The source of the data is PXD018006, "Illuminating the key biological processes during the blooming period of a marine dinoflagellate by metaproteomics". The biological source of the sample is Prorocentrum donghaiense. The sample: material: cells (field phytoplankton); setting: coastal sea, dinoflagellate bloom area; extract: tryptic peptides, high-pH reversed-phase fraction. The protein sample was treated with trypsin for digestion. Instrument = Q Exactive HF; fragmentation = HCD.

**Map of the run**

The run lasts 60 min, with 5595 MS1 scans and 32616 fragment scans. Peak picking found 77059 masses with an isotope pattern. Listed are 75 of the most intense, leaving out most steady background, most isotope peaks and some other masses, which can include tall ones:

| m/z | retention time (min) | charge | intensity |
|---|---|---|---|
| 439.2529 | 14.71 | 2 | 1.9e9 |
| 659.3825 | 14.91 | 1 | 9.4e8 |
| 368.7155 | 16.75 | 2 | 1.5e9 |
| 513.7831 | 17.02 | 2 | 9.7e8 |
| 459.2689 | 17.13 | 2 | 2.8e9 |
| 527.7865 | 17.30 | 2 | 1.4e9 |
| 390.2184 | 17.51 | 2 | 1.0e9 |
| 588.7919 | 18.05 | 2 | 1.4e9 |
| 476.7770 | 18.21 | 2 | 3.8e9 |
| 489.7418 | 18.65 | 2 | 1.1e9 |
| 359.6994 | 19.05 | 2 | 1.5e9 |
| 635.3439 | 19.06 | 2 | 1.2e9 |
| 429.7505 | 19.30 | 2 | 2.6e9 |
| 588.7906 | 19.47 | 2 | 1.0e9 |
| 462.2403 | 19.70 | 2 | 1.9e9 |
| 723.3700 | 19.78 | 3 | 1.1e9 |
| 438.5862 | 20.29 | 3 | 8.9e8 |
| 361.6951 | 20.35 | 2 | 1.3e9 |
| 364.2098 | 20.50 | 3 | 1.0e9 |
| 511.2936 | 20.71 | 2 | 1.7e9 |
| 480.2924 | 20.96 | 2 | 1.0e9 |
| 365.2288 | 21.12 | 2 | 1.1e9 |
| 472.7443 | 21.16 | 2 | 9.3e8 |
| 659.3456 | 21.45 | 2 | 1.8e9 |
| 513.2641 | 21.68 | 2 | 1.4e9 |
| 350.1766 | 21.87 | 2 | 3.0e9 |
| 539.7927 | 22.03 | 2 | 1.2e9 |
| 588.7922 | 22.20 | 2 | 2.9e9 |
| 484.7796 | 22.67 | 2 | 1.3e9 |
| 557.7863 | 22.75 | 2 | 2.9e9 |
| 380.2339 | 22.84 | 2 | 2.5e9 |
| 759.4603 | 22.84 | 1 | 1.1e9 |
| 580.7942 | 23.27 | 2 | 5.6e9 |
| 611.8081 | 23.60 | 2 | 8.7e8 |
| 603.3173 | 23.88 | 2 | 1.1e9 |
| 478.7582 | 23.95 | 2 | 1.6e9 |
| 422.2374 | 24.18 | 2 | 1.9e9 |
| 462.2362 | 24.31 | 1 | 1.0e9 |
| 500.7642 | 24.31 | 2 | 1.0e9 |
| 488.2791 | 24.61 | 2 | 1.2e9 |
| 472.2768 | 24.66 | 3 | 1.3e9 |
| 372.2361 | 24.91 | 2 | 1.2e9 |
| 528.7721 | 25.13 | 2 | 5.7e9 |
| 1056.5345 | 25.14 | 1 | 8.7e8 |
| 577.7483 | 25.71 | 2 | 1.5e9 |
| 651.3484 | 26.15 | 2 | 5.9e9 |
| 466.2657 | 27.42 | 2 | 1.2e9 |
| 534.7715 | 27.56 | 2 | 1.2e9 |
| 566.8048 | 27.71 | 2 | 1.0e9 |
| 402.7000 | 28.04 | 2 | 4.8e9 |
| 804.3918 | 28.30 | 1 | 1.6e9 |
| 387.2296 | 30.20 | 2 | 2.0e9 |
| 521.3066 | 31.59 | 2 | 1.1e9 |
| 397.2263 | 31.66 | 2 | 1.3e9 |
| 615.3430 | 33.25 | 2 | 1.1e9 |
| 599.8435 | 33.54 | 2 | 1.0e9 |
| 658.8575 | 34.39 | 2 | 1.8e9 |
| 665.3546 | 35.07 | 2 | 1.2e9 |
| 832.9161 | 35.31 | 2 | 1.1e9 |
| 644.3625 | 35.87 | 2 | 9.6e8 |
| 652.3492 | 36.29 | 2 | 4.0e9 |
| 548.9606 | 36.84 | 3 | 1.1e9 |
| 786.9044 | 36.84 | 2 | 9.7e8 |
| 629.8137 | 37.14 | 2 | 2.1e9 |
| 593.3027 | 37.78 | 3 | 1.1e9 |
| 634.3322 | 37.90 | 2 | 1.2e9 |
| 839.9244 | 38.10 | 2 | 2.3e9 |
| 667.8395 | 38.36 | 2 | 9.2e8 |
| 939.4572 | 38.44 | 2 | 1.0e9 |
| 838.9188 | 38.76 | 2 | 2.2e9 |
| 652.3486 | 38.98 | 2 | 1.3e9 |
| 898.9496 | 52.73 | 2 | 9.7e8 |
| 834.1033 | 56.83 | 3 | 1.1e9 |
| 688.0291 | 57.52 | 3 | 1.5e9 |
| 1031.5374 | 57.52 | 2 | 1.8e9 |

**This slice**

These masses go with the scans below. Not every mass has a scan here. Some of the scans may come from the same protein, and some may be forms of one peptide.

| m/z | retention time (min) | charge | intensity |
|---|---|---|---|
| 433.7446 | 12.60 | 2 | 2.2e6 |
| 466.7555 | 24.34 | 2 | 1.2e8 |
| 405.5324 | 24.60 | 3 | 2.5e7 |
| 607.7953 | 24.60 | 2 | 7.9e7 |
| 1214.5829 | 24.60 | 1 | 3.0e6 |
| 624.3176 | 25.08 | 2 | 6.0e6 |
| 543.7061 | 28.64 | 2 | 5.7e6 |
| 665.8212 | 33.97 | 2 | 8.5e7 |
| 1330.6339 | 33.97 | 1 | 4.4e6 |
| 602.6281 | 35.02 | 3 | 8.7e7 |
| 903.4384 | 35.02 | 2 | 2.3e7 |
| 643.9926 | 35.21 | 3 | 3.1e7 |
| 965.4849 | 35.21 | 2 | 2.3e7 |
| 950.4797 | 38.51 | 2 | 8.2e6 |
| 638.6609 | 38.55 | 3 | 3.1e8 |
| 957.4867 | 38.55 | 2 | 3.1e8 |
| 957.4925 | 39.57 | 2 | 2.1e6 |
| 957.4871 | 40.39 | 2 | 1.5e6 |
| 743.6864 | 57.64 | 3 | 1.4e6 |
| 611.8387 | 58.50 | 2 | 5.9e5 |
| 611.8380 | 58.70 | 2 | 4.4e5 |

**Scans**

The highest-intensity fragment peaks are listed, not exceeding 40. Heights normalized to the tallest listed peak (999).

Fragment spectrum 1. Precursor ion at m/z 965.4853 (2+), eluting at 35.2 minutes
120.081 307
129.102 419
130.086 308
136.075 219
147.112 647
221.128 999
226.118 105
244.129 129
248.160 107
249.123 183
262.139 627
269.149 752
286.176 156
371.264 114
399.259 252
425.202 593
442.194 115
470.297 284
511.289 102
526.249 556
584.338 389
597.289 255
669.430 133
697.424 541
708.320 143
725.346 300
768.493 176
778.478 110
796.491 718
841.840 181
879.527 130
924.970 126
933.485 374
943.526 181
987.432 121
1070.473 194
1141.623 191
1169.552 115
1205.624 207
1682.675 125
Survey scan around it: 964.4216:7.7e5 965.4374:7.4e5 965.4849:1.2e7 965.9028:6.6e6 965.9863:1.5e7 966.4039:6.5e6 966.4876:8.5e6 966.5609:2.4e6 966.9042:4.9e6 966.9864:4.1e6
Peak annotations: 120.081 -> Imm-F; 129.102 -> y(1)-H2O; 130.086 -> y(1)-NH3; 136.075 -> Imm-Y; 147.112 -> y(1); 244.129 -> y(2)-H2O; 262.139 -> y(2); 269.149 -> b(2)-NH3; 286.176 -> b(2); 371.264 -> a(3); 399.259 -> b(3); 425.202 -> y(3); 470.297 -> b(4); 526.249 -> y(4); 584.338 -> b(5); 597.289 -> y(5); 669.430 -> a(6); 697.424 -> b(6); 708.320 -> y(6)-NH3; 725.346 -> y(6); 768.493 -> a(7); 778.478 -> b(7)-H2O; 796.491 -> b(7); 879.527 -> b(8)-CH4SO; 933.485 -> p-CH4SO++; 943.526 -> b(8); 987.432 -> y(8); 1070.473 -> y(9)-CH4SO; 1141.623 -> b(10)-CH4SO; 1169.552 -> y(10)-CH4SO; 1205.624 -> b(10)
Rank 1: E[Methyl]K[Methyl]LANLVM[Oxidation]FDQATYDK 90%
Source protein: 40S ribosomal protein S25 (PMIC02512_LOCUS2703, A0A7S2X4N9, Prorocentrum micans)

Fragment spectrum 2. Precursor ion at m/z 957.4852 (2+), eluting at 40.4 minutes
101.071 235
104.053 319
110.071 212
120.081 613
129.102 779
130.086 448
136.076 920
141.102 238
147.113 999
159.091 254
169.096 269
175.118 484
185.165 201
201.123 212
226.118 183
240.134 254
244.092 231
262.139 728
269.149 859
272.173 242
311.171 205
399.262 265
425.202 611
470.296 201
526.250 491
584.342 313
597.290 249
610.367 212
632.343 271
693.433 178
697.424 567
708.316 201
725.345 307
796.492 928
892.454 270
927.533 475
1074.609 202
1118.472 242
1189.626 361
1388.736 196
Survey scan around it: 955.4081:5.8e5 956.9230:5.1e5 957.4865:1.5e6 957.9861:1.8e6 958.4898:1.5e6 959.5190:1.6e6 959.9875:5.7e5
Compared with scan 1, this peptide measures about 16.00 Da lighter. Recurring here: that scan's b(6), b(7), y(1), y(2), y(3), y(4), y(5) and y(6). Moved by the same mass: scan 1's b(8) to 927.533, b(10) to 1189.626.
Peak annotations: 101.071 -> Imm-Q; 104.053 -> Imm-M; 120.081 -> Imm-F; 129.102 -> y(1)-H2O; 130.086 -> y(1)-NH3; 136.076 -> Imm-Y; 147.113 -> y(1); 244.092 -> int(DQ); 262.139 -> y(2); 269.149 -> b(2)-NH3; 399.262 -> b(3); 425.202 -> y(3); 470.296 -> b(4); 526.250 -> y(4); 584.342 -> b(5); 597.290 -> y(5); 697.424 -> b(6); 708.316 -> y(6)-NH3; 725.345 -> y(6); 796.492 -> b(7); 927.533 -> b(8); 1074.609 -> b(9); 1118.472 -> y(9); 1189.626 -> b(10); 1388.736 -> b(12)
Rank 1: E[Methyl]K[Methyl]LANLVMFDQATYDK 75%; or K[Methyl]E[Methyl]LANLVMFDQATYDK 15%
Two adjacent residues could be the other way round.
Source protein: 40S ribosomal protein S25 (PMIC02512_LOCUS2703, A0A7S2X4N9, Prorocentrum micans), if the peptide is right

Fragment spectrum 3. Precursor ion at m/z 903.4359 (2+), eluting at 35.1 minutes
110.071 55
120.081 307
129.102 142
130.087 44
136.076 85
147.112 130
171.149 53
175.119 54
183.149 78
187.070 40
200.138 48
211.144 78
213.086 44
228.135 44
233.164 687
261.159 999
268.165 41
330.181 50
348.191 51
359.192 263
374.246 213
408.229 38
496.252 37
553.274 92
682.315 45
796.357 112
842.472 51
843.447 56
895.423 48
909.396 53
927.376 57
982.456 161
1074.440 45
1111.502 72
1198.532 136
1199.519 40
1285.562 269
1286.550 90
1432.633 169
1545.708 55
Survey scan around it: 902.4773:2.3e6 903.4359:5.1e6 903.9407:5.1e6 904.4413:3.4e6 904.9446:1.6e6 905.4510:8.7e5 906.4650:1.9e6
Peak annotations: 110.071 -> Imm-H; 120.081 -> Imm-F; 129.102 -> y(1)-H2O; 130.087 -> y(1)-NH3; 147.112 -> y(1); 187.070 -> int(EG); 213.086 -> int(PD); 233.164 -> a(2); 261.159 -> b(2); 330.181 -> int(LFS-H2O); 348.191 -> int(LFS); 359.192 -> y(3); 374.246 -> b(3); 408.229 -> int(FLF); 496.252 -> y(4); 553.274 -> y(5); 682.315 -> y(6); 796.357 -> y(7); 895.423 -> y(8); 982.456 -> y(9); 1111.502 -> y(10); 1198.532 -> y(11); 1285.562 -> y(12); 1432.633 -> y(13); 1545.708 -> y(14)
Rank 1: IFLFSSESVNEGHPDK 99%
Source protein: methionine adenosyltransferase (PCOR1329_LOCUS9943, A0ABN9QCR5, Prorocentrum cordatum)

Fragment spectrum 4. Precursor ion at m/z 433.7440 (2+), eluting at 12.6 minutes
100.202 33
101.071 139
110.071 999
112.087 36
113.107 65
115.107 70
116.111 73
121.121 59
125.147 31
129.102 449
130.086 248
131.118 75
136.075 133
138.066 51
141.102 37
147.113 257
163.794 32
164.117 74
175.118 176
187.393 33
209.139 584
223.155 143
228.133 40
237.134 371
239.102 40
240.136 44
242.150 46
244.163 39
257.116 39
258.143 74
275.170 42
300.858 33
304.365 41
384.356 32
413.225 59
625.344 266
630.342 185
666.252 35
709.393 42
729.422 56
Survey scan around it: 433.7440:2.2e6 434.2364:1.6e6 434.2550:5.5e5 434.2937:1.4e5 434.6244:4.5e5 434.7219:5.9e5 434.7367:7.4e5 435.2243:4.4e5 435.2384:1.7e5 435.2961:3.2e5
Peak annotations: no ion series assigned
Rank 1: none found

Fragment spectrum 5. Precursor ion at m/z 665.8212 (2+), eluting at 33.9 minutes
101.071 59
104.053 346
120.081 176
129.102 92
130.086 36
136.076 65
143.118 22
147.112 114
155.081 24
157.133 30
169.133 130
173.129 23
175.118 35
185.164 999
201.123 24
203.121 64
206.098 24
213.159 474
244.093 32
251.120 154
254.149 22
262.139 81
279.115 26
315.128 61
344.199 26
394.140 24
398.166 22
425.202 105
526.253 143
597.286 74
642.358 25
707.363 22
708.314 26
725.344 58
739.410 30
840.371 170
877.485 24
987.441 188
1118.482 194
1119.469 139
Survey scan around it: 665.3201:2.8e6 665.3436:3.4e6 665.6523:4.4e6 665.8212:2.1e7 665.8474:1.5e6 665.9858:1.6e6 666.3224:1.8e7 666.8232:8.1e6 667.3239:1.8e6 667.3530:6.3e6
Compared with scan 1, the neutral mass is about 599.33 Da lighter. Shared peaks include scan 1's y(1), y(2), y(3), y(4), y(5), y(6) and y(8). Moved by the same mass: scan 1's b(8) to 344.199 (b(3) here).
Peak annotations: 101.071 -> Imm-Q; 104.053 -> Imm-M; 120.081 -> Imm-F; 129.102 -> y(1)-H2O; 130.086 -> y(1)-NH3; 136.076 -> Imm-Y; 147.112 -> y(1); 185.164 -> a(2); 213.159 -> b(2); 244.093 -> int(DQ); 251.120 -> int(MF-CO); 262.139 -> y(2); 279.115 -> int(MF); 315.128 -> int(DQA); 344.199 -> b(3); 394.140 -> int(MFD); 425.202 -> y(3); 526.253 -> y(4); 597.286 -> y(5); 708.314 -> y(6)-NH3; 725.344 -> y(6); 840.371 -> y(7); 987.441 -> y(8); 1118.482 -> y(9)
Rank 1: LVMFDQATYDK 99%
Source protein: 40S ribosomal protein S25 (PMIC02512_LOCUS2703, A0A7S2X4N9, Prorocentrum micans)

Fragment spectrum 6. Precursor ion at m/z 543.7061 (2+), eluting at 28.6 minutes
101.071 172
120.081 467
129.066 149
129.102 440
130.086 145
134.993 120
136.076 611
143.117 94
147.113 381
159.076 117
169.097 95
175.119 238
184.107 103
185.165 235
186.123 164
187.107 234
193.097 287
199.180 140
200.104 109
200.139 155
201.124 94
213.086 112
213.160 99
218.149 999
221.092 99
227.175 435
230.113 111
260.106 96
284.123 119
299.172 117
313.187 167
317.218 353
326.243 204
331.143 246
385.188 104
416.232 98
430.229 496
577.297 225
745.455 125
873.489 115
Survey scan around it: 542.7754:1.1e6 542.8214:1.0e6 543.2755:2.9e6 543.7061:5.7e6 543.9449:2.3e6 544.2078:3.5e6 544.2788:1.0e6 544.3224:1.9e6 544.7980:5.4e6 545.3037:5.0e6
Peak annotations: no ion series assigned
Rank 1: none found

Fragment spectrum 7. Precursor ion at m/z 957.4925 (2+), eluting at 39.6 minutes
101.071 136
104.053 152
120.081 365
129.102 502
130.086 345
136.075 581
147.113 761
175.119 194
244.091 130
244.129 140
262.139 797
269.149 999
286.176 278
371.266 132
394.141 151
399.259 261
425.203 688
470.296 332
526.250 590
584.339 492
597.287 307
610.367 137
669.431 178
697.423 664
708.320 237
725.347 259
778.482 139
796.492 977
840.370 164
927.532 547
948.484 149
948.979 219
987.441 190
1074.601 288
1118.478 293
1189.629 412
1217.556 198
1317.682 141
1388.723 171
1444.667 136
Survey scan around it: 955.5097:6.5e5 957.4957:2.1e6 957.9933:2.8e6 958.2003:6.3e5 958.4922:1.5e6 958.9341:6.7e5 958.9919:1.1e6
Against scan 1, this peptide measures about 15.99 Da lighter. Shared peaks include that scan's b(7), y(1), y(2), y(3), y(4), y(5), y(6) and y(8). Moved by the same mass: scan 1's b(8) to 927.532, b(10) to 1189.629.
Peak annotations: 101.071 -> Imm-Q; 104.053 -> Imm-M; 120.081 -> Imm-F; 129.102 -> y(1)-H2O; 130.086 -> y(1)-NH3; 136.075 -> Imm-Y; 147.113 -> y(1); 244.091 -> int(DQ); 244.129 -> y(2)-H2O; 262.139 -> y(2); 269.149 -> b(2)-NH3; 286.176 -> b(2); 371.266 -> a(3); 394.141 -> int(MFD); 399.259 -> b(3); 425.203 -> y(3); 470.296 -> b(4); 526.250 -> y(4); 584.339 -> b(5); 597.287 -> y(5); 669.431 -> a(6); 697.423 -> b(6); 708.320 -> y(6)-NH3; 725.347 -> y(6); 778.482 -> b(7)-H2O; 796.492 -> b(7); 840.370 -> y(7); 927.532 -> b(8); 948.484 -> p-H2O++; 948.979 -> p-NH3++; 987.441 -> y(8); 1074.601 -> b(9); 1118.478 -> y(9); 1189.629 -> b(10); 1217.556 -> y(10); 1317.682 -> b(11); 1388.723 -> b(12); 1444.667 -> y(12)
Rank 1: E[Methyl]K[Methyl]LANLVMFDQATYDK 90%
Source protein: 40S ribosomal protein S25 (PMIC02512_LOCUS2703, A0A7S2X4N9, Prorocentrum micans)

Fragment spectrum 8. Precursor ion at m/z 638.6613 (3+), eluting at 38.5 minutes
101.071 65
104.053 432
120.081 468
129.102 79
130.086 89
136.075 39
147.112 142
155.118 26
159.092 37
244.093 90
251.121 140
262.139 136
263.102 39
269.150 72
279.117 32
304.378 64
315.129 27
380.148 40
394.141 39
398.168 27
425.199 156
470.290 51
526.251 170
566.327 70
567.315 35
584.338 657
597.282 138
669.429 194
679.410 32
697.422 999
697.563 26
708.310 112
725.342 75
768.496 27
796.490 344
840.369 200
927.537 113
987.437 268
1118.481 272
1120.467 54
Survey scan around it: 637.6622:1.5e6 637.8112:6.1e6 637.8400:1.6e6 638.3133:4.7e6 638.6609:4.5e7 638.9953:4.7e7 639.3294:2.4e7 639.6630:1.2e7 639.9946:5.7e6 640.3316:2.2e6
The same neutral mass as scan 7, at another charge. Recurring here: that scan's y(2), y(3), y(4), y(5), y(6), y(7), y(8) and y(9).
Peak annotations: 101.071 -> Imm-Q; 104.053 -> Imm-M; 120.081 -> Imm-F; 129.102 -> y(1)-H2O; 130.086 -> y(1)-NH3; 136.075 -> Imm-Y; 147.112 -> y(1); 244.093 -> int(DQ); 251.121 -> int(MF-CO); 262.139 -> y(2); 263.102 -> int(FD); 269.150 -> b(2)-NH3; 279.117 -> int(MF); 315.129 -> int(DQA); 394.141 -> int(MFD); 425.199 -> y(3); 470.290 -> b(4); 526.251 -> y(4); 566.327 -> b(5)-H2O; 567.315 -> b(5)-NH3; 584.338 -> b(5); 597.282 -> y(5); 669.429 -> a(6); 679.410 -> b(6)-H2O; 697.422 -> b(6); 708.310 -> y(6)-NH3; 725.342 -> y(6); 768.496 -> a(7); 796.490 -> b(7); 840.369 -> y(7); 927.537 -> b(8); 987.437 -> y(8); 1118.481 -> y(9)
Rank 1: E[Methyl]K[Methyl]LANLVMFDQATYDK 90%
Source protein: 40S ribosomal protein S25 (PMIC02512_LOCUS2703, A0A7S2X4N9, Prorocentrum micans)

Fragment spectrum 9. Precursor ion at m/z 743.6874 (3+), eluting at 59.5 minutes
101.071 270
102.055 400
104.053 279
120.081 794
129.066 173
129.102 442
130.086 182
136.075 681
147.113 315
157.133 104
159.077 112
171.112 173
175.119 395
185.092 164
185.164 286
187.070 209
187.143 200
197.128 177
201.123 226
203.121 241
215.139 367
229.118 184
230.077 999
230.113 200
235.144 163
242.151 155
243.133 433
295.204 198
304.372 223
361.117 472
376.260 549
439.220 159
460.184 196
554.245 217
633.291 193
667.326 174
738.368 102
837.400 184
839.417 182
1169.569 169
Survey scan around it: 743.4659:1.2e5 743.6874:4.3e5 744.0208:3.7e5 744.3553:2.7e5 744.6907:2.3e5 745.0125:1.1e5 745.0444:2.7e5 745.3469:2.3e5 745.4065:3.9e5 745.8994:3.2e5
Peak annotations: 101.071 -> Imm-Q; 102.055 -> Imm-E; 104.053 -> Imm-M; 129.102 -> y(1)-H2O; 130.086 -> y(1)-NH3; 136.075 -> Imm-Y; 147.113 -> y(1); 230.077 -> b(2); 361.117 -> b(3); 439.220 -> y(3); 460.184 -> b(4); 554.245 -> y(4); 667.326 -> y(5); 738.368 -> y(6); 839.417 -> y(7); 1169.569 -> y(10)
Rank 1: DNMVMVAGEITTQTAIDYEK 99%
Source protein: methionine adenosyltransferase (PCOR1329_LOCUS9943, A0ABN9QCR5, Prorocentrum cordatum)

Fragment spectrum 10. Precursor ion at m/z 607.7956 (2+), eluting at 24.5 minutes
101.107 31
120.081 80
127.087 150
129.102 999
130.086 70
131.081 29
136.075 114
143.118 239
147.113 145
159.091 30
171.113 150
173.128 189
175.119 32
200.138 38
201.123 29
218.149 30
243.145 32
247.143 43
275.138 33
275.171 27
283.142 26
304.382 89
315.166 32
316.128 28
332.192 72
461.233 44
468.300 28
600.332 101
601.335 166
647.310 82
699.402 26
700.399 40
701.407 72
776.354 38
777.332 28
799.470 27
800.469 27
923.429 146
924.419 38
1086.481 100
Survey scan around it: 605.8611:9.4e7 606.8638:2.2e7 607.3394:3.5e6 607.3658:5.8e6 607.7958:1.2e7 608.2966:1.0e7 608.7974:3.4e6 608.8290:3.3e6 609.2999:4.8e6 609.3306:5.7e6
Peak annotations: 101.107 -> a(1); 120.081 -> Imm-F; 129.102 -> y(1)-H2O; 130.086 -> y(1)-NH3; 136.075 -> Imm-Y; 147.113 -> y(1); 159.091 -> Imm-W; 200.138 -> y(2)-H2O; 201.123 -> y(2)-NH3; 218.149 -> y(2); 275.138 -> b(2)-NH3; 315.166 -> y(3)-NH3; 332.192 -> y(3); 461.233 -> y(4); 647.310 -> y(5); 776.354 -> y(6); 923.429 -> y(7); 1086.481 -> y(8)
Rank 1: KYFEWENAK 99%
Source protein: a variant or close relative of methionine adenosyltransferase (PCOR1329_LOCUS9943, A0ABN9QCR5, Prorocentrum cordatum)

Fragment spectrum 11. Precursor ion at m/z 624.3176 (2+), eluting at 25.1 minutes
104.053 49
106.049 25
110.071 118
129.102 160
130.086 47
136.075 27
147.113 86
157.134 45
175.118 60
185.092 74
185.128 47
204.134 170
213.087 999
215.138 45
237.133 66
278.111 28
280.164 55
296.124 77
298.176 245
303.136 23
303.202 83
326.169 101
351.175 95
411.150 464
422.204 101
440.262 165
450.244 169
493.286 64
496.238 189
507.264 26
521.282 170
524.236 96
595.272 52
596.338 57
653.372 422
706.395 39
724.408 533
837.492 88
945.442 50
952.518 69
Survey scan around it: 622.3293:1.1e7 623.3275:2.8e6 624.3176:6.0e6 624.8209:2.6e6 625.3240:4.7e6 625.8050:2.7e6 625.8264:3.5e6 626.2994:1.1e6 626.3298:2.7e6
Peak annotations: 110.071 -> Imm-H; 129.102 -> y(1)-H2O; 130.086 -> y(1)-NH3; 147.113 -> y(1); 157.134 -> int(IA-CO); 185.092 -> int(SP); 185.128 -> int(IA); 204.134 -> y(2); 213.087 -> int(PD); 237.133 -> int(VH); 278.111 -> b(3)-H2O; 296.124 -> b(3); 303.202 -> y(3); 326.169 -> int(PDI); 351.175 -> int(GGVH); 411.150 -> b(4); 440.262 -> y(4); 496.238 -> a(5); 524.236 -> b(5); 595.272 -> b(6); 653.372 -> y(7); 724.408 -> y(8); 837.492 -> y(9); 945.442 -> b(10); 952.518 -> y(10)
Rank 1: [Gln->pyro-Glu]-QSPDIAGGVHVGK 90%
Source protein: methionine adenosyltransferase (PCOR1329_LOCUS9943, A0ABN9QCR5, Prorocentrum cordatum)

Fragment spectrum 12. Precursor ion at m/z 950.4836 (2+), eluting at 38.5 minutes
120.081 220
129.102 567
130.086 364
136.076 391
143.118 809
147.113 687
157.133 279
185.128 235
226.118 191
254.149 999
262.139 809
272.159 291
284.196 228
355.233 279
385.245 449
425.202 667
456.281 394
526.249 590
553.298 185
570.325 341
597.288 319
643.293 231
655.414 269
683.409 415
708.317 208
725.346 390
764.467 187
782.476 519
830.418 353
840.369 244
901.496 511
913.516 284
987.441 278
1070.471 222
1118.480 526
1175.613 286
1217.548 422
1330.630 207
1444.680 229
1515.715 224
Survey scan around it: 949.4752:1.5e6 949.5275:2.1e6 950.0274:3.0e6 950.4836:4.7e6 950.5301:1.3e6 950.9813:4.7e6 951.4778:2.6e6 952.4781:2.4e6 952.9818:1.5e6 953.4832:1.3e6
Peak annotations: 120.081 -> Imm-F; 129.102 -> y(1)-H2O; 130.086 -> y(1)-NH3; 136.076 -> Imm-Y; 147.113 -> y(1); 157.133 -> int(LA-CO); 185.128 -> int(LA); 254.149 -> b(2)-H2O; 262.139 -> y(2); 272.159 -> b(2); 385.245 -> b(3); 425.202 -> y(3); 456.281 -> b(4); 526.249 -> y(4); 553.298 -> b(5)-NH3; 570.325 -> b(5); 597.288 -> y(5); 655.414 -> a(6); 683.409 -> b(6); 708.317 -> y(6)-NH3; 725.346 -> y(6); 764.467 -> b(7)-H2O; 782.476 -> b(7); 840.369 -> y(7); 913.516 -> b(8); 987.441 -> y(8); 1118.480 -> y(9); 1175.613 -> b(10); 1217.548 -> y(10); 1330.630 -> y(11); 1444.680 -> y(12); 1515.715 -> y(13)
Rank 1: E[Methyl]KLANLVMFDQATYDK 50%; or EK[Methyl]LANLVMFDQATYDK 40%
Too few site-determining ions to place the modification firmly.
Source protein: 40S ribosomal protein S25 (PMIC02512_LOCUS2703, A0A7S2X4N9, Prorocentrum micans)

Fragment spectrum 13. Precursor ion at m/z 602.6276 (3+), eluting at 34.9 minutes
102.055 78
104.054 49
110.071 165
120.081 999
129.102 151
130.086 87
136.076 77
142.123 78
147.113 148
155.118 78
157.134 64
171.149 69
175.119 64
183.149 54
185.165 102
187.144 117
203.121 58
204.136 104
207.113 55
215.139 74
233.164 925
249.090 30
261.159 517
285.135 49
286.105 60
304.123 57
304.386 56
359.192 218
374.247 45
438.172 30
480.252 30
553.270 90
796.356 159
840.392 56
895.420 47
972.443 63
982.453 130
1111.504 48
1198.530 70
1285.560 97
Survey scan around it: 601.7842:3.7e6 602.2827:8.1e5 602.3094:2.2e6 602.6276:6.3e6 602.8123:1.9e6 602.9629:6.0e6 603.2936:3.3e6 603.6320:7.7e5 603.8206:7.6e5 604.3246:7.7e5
The same neutral mass as scan 3, at another charge and at about the same time. Shared peaks include scan 3's y(3), y(5), y(7), y(8), y(9), y(10), y(11) and y(12).
Peak annotations: 102.055 -> Imm-E; 110.071 -> Imm-H; 120.081 -> Imm-F; 129.102 -> y(1)-H2O; 130.086 -> y(1)-NH3; 147.113 -> y(1); 233.164 -> a(2); 261.159 -> b(2); 359.192 -> y(3); 374.247 -> b(3); 438.172 -> int(NEGH); 553.270 -> y(5); 796.356 -> y(7); 895.420 -> y(8); 982.453 -> y(9); 1111.504 -> y(10); 1198.530 -> y(11); 1285.560 -> y(12)
Rank 1: IFLFSSESVNEGHPDK 99%
Source protein: methionine adenosyltransferase (PCOR1329_LOCUS9943, A0ABN9QCR5, Prorocentrum cordatum)

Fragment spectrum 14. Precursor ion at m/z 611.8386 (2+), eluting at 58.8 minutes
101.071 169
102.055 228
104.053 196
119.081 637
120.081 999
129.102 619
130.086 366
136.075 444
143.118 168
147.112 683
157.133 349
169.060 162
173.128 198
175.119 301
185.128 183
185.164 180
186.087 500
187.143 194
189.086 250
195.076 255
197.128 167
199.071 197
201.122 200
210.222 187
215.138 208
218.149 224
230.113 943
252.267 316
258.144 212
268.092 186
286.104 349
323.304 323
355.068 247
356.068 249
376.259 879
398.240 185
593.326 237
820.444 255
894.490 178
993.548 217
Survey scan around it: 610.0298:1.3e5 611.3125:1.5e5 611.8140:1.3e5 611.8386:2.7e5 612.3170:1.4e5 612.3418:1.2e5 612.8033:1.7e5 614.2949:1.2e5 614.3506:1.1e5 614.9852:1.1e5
Peak annotations: 101.071 -> Imm-Q; 102.055 -> Imm-E; 129.102 -> y(1)-H2O; 130.086 -> y(1)-NH3; 136.075 -> Imm-Y; 147.112 -> y(1); 230.113 -> b(2); 258.144 -> y(2)-NH3; 894.490 -> y(7); 993.548 -> y(8)
Rank 1: TQVTIEYLQK 90%
Source protein: methionine adenosyltransferase (PCOR1329_LOCUS9943, A0ABN9QCR5, Prorocentrum cordatum)

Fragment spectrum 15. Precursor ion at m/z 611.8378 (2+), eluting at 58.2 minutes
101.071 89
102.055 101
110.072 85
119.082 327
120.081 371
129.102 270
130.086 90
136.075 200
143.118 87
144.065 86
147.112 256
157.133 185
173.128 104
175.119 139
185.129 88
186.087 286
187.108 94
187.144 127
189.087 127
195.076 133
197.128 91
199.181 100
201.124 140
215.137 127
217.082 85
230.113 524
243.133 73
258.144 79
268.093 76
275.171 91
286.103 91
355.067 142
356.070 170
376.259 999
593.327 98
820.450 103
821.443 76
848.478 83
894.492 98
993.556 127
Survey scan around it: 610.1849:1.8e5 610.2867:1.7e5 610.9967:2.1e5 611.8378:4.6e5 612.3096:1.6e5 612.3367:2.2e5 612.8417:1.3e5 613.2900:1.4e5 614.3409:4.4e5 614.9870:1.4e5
The same precursor as scan 14. The peaks in common include that scan's b(2), y(1), y(7) and y(8).
Peak annotations: 101.071 -> Imm-Q; 102.055 -> Imm-E; 129.102 -> y(1)-H2O; 130.086 -> y(1)-NH3; 136.075 -> Imm-Y; 147.112 -> y(1); 230.113 -> b(2); 258.144 -> y(2)-NH3; 275.171 -> y(2); 894.492 -> y(7); 993.556 -> y(8)
Rank 1: TQVTIEYLQK 90%
Source protein: methionine adenosyltransferase (PCOR1329_LOCUS9943, A0ABN9QCR5, Prorocentrum cordatum)

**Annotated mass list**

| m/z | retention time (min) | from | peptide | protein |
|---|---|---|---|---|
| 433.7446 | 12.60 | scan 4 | unknown | - |
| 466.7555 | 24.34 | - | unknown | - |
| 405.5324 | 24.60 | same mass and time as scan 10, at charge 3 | KYFEWENAK | a variant or close relative of methionine adenosyltransferase (A0ABN9QCR5) |
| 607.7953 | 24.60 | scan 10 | KYFEWENAK | a variant or close relative of methionine adenosyltransferase (A0ABN9QCR5) |
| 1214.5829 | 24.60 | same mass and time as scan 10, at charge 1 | KYFEWENAK | a variant or close relative of methionine adenosyltransferase (A0ABN9QCR5) |
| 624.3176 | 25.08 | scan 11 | [Gln->pyro-Glu]-QSPDIAGGVHVGK | methionine adenosyltransferase (A0ABN9QCR5) |
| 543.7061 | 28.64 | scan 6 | unknown | - |
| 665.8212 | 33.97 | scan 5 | LVMFDQATYDK | 40S ribosomal protein S25 (A0A7S2X4N9) |
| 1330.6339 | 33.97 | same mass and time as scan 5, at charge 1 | LVMFDQATYDK | 40S ribosomal protein S25 (A0A7S2X4N9) |
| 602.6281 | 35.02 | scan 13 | IFLFSSESVNEGHPDK | methionine adenosyltransferase (A0ABN9QCR5) |
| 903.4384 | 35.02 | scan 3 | IFLFSSESVNEGHPDK | methionine adenosyltransferase (A0ABN9QCR5) |
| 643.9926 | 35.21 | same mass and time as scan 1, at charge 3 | E[Methyl]K[Methyl]LANLVM[Oxidation]FDQATYDK | 40S ribosomal protein S25 (A0A7S2X4N9) |
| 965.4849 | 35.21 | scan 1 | E[Methyl]K[Methyl]LANLVM[Oxidation]FDQATYDK | 40S ribosomal protein S25 (A0A7S2X4N9) |
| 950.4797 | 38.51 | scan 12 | E[Methyl]KLANLVMFDQATYDK (site uncertain) | 40S ribosomal protein S25 (A0A7S2X4N9) |
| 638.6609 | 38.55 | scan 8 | E[Methyl]K[Methyl]LANLVMFDQATYDK | 40S ribosomal protein S25 (A0A7S2X4N9) |
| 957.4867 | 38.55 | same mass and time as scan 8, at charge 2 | E[Methyl]K[Methyl]LANLVMFDQATYDK | 40S ribosomal protein S25 (A0A7S2X4N9) |
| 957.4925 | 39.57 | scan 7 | E[Methyl]K[Methyl]LANLVMFDQATYDK | 40S ribosomal protein S25 (A0A7S2X4N9) |
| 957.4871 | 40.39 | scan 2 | E[Methyl]K[Methyl]LANLVMFDQATYDK (uncertain) | 40S ribosomal protein S25 (A0A7S2X4N9), if the peptide is right |
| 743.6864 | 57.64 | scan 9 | DNMVMVAGEITTQTAIDYEK | methionine adenosyltransferase (A0ABN9QCR5) |
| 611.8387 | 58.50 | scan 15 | TQVTIEYLQK | methionine adenosyltransferase (A0ABN9QCR5) |
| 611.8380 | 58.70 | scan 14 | TQVTIEYLQK | methionine adenosyltransferase (A0ABN9QCR5) |

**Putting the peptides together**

- Scans 1, 5, 7, 8 and 12: 2 peptides of 40S ribosomal protein S25 (PMIC02512_LOCUS2703, A0A7S2X4N9, Prorocentrum micans). These scans cover residues 53-68 of its 129 residues. Scan 2 may belong here too.
- Scans 3, 9, 10, 11, 13, 14 and 15: 5 peptides of methionine adenosyltransferase (PCOR1329_LOCUS9943, A0ABN9QCR5, Prorocentrum cordatum) or of its close relatives.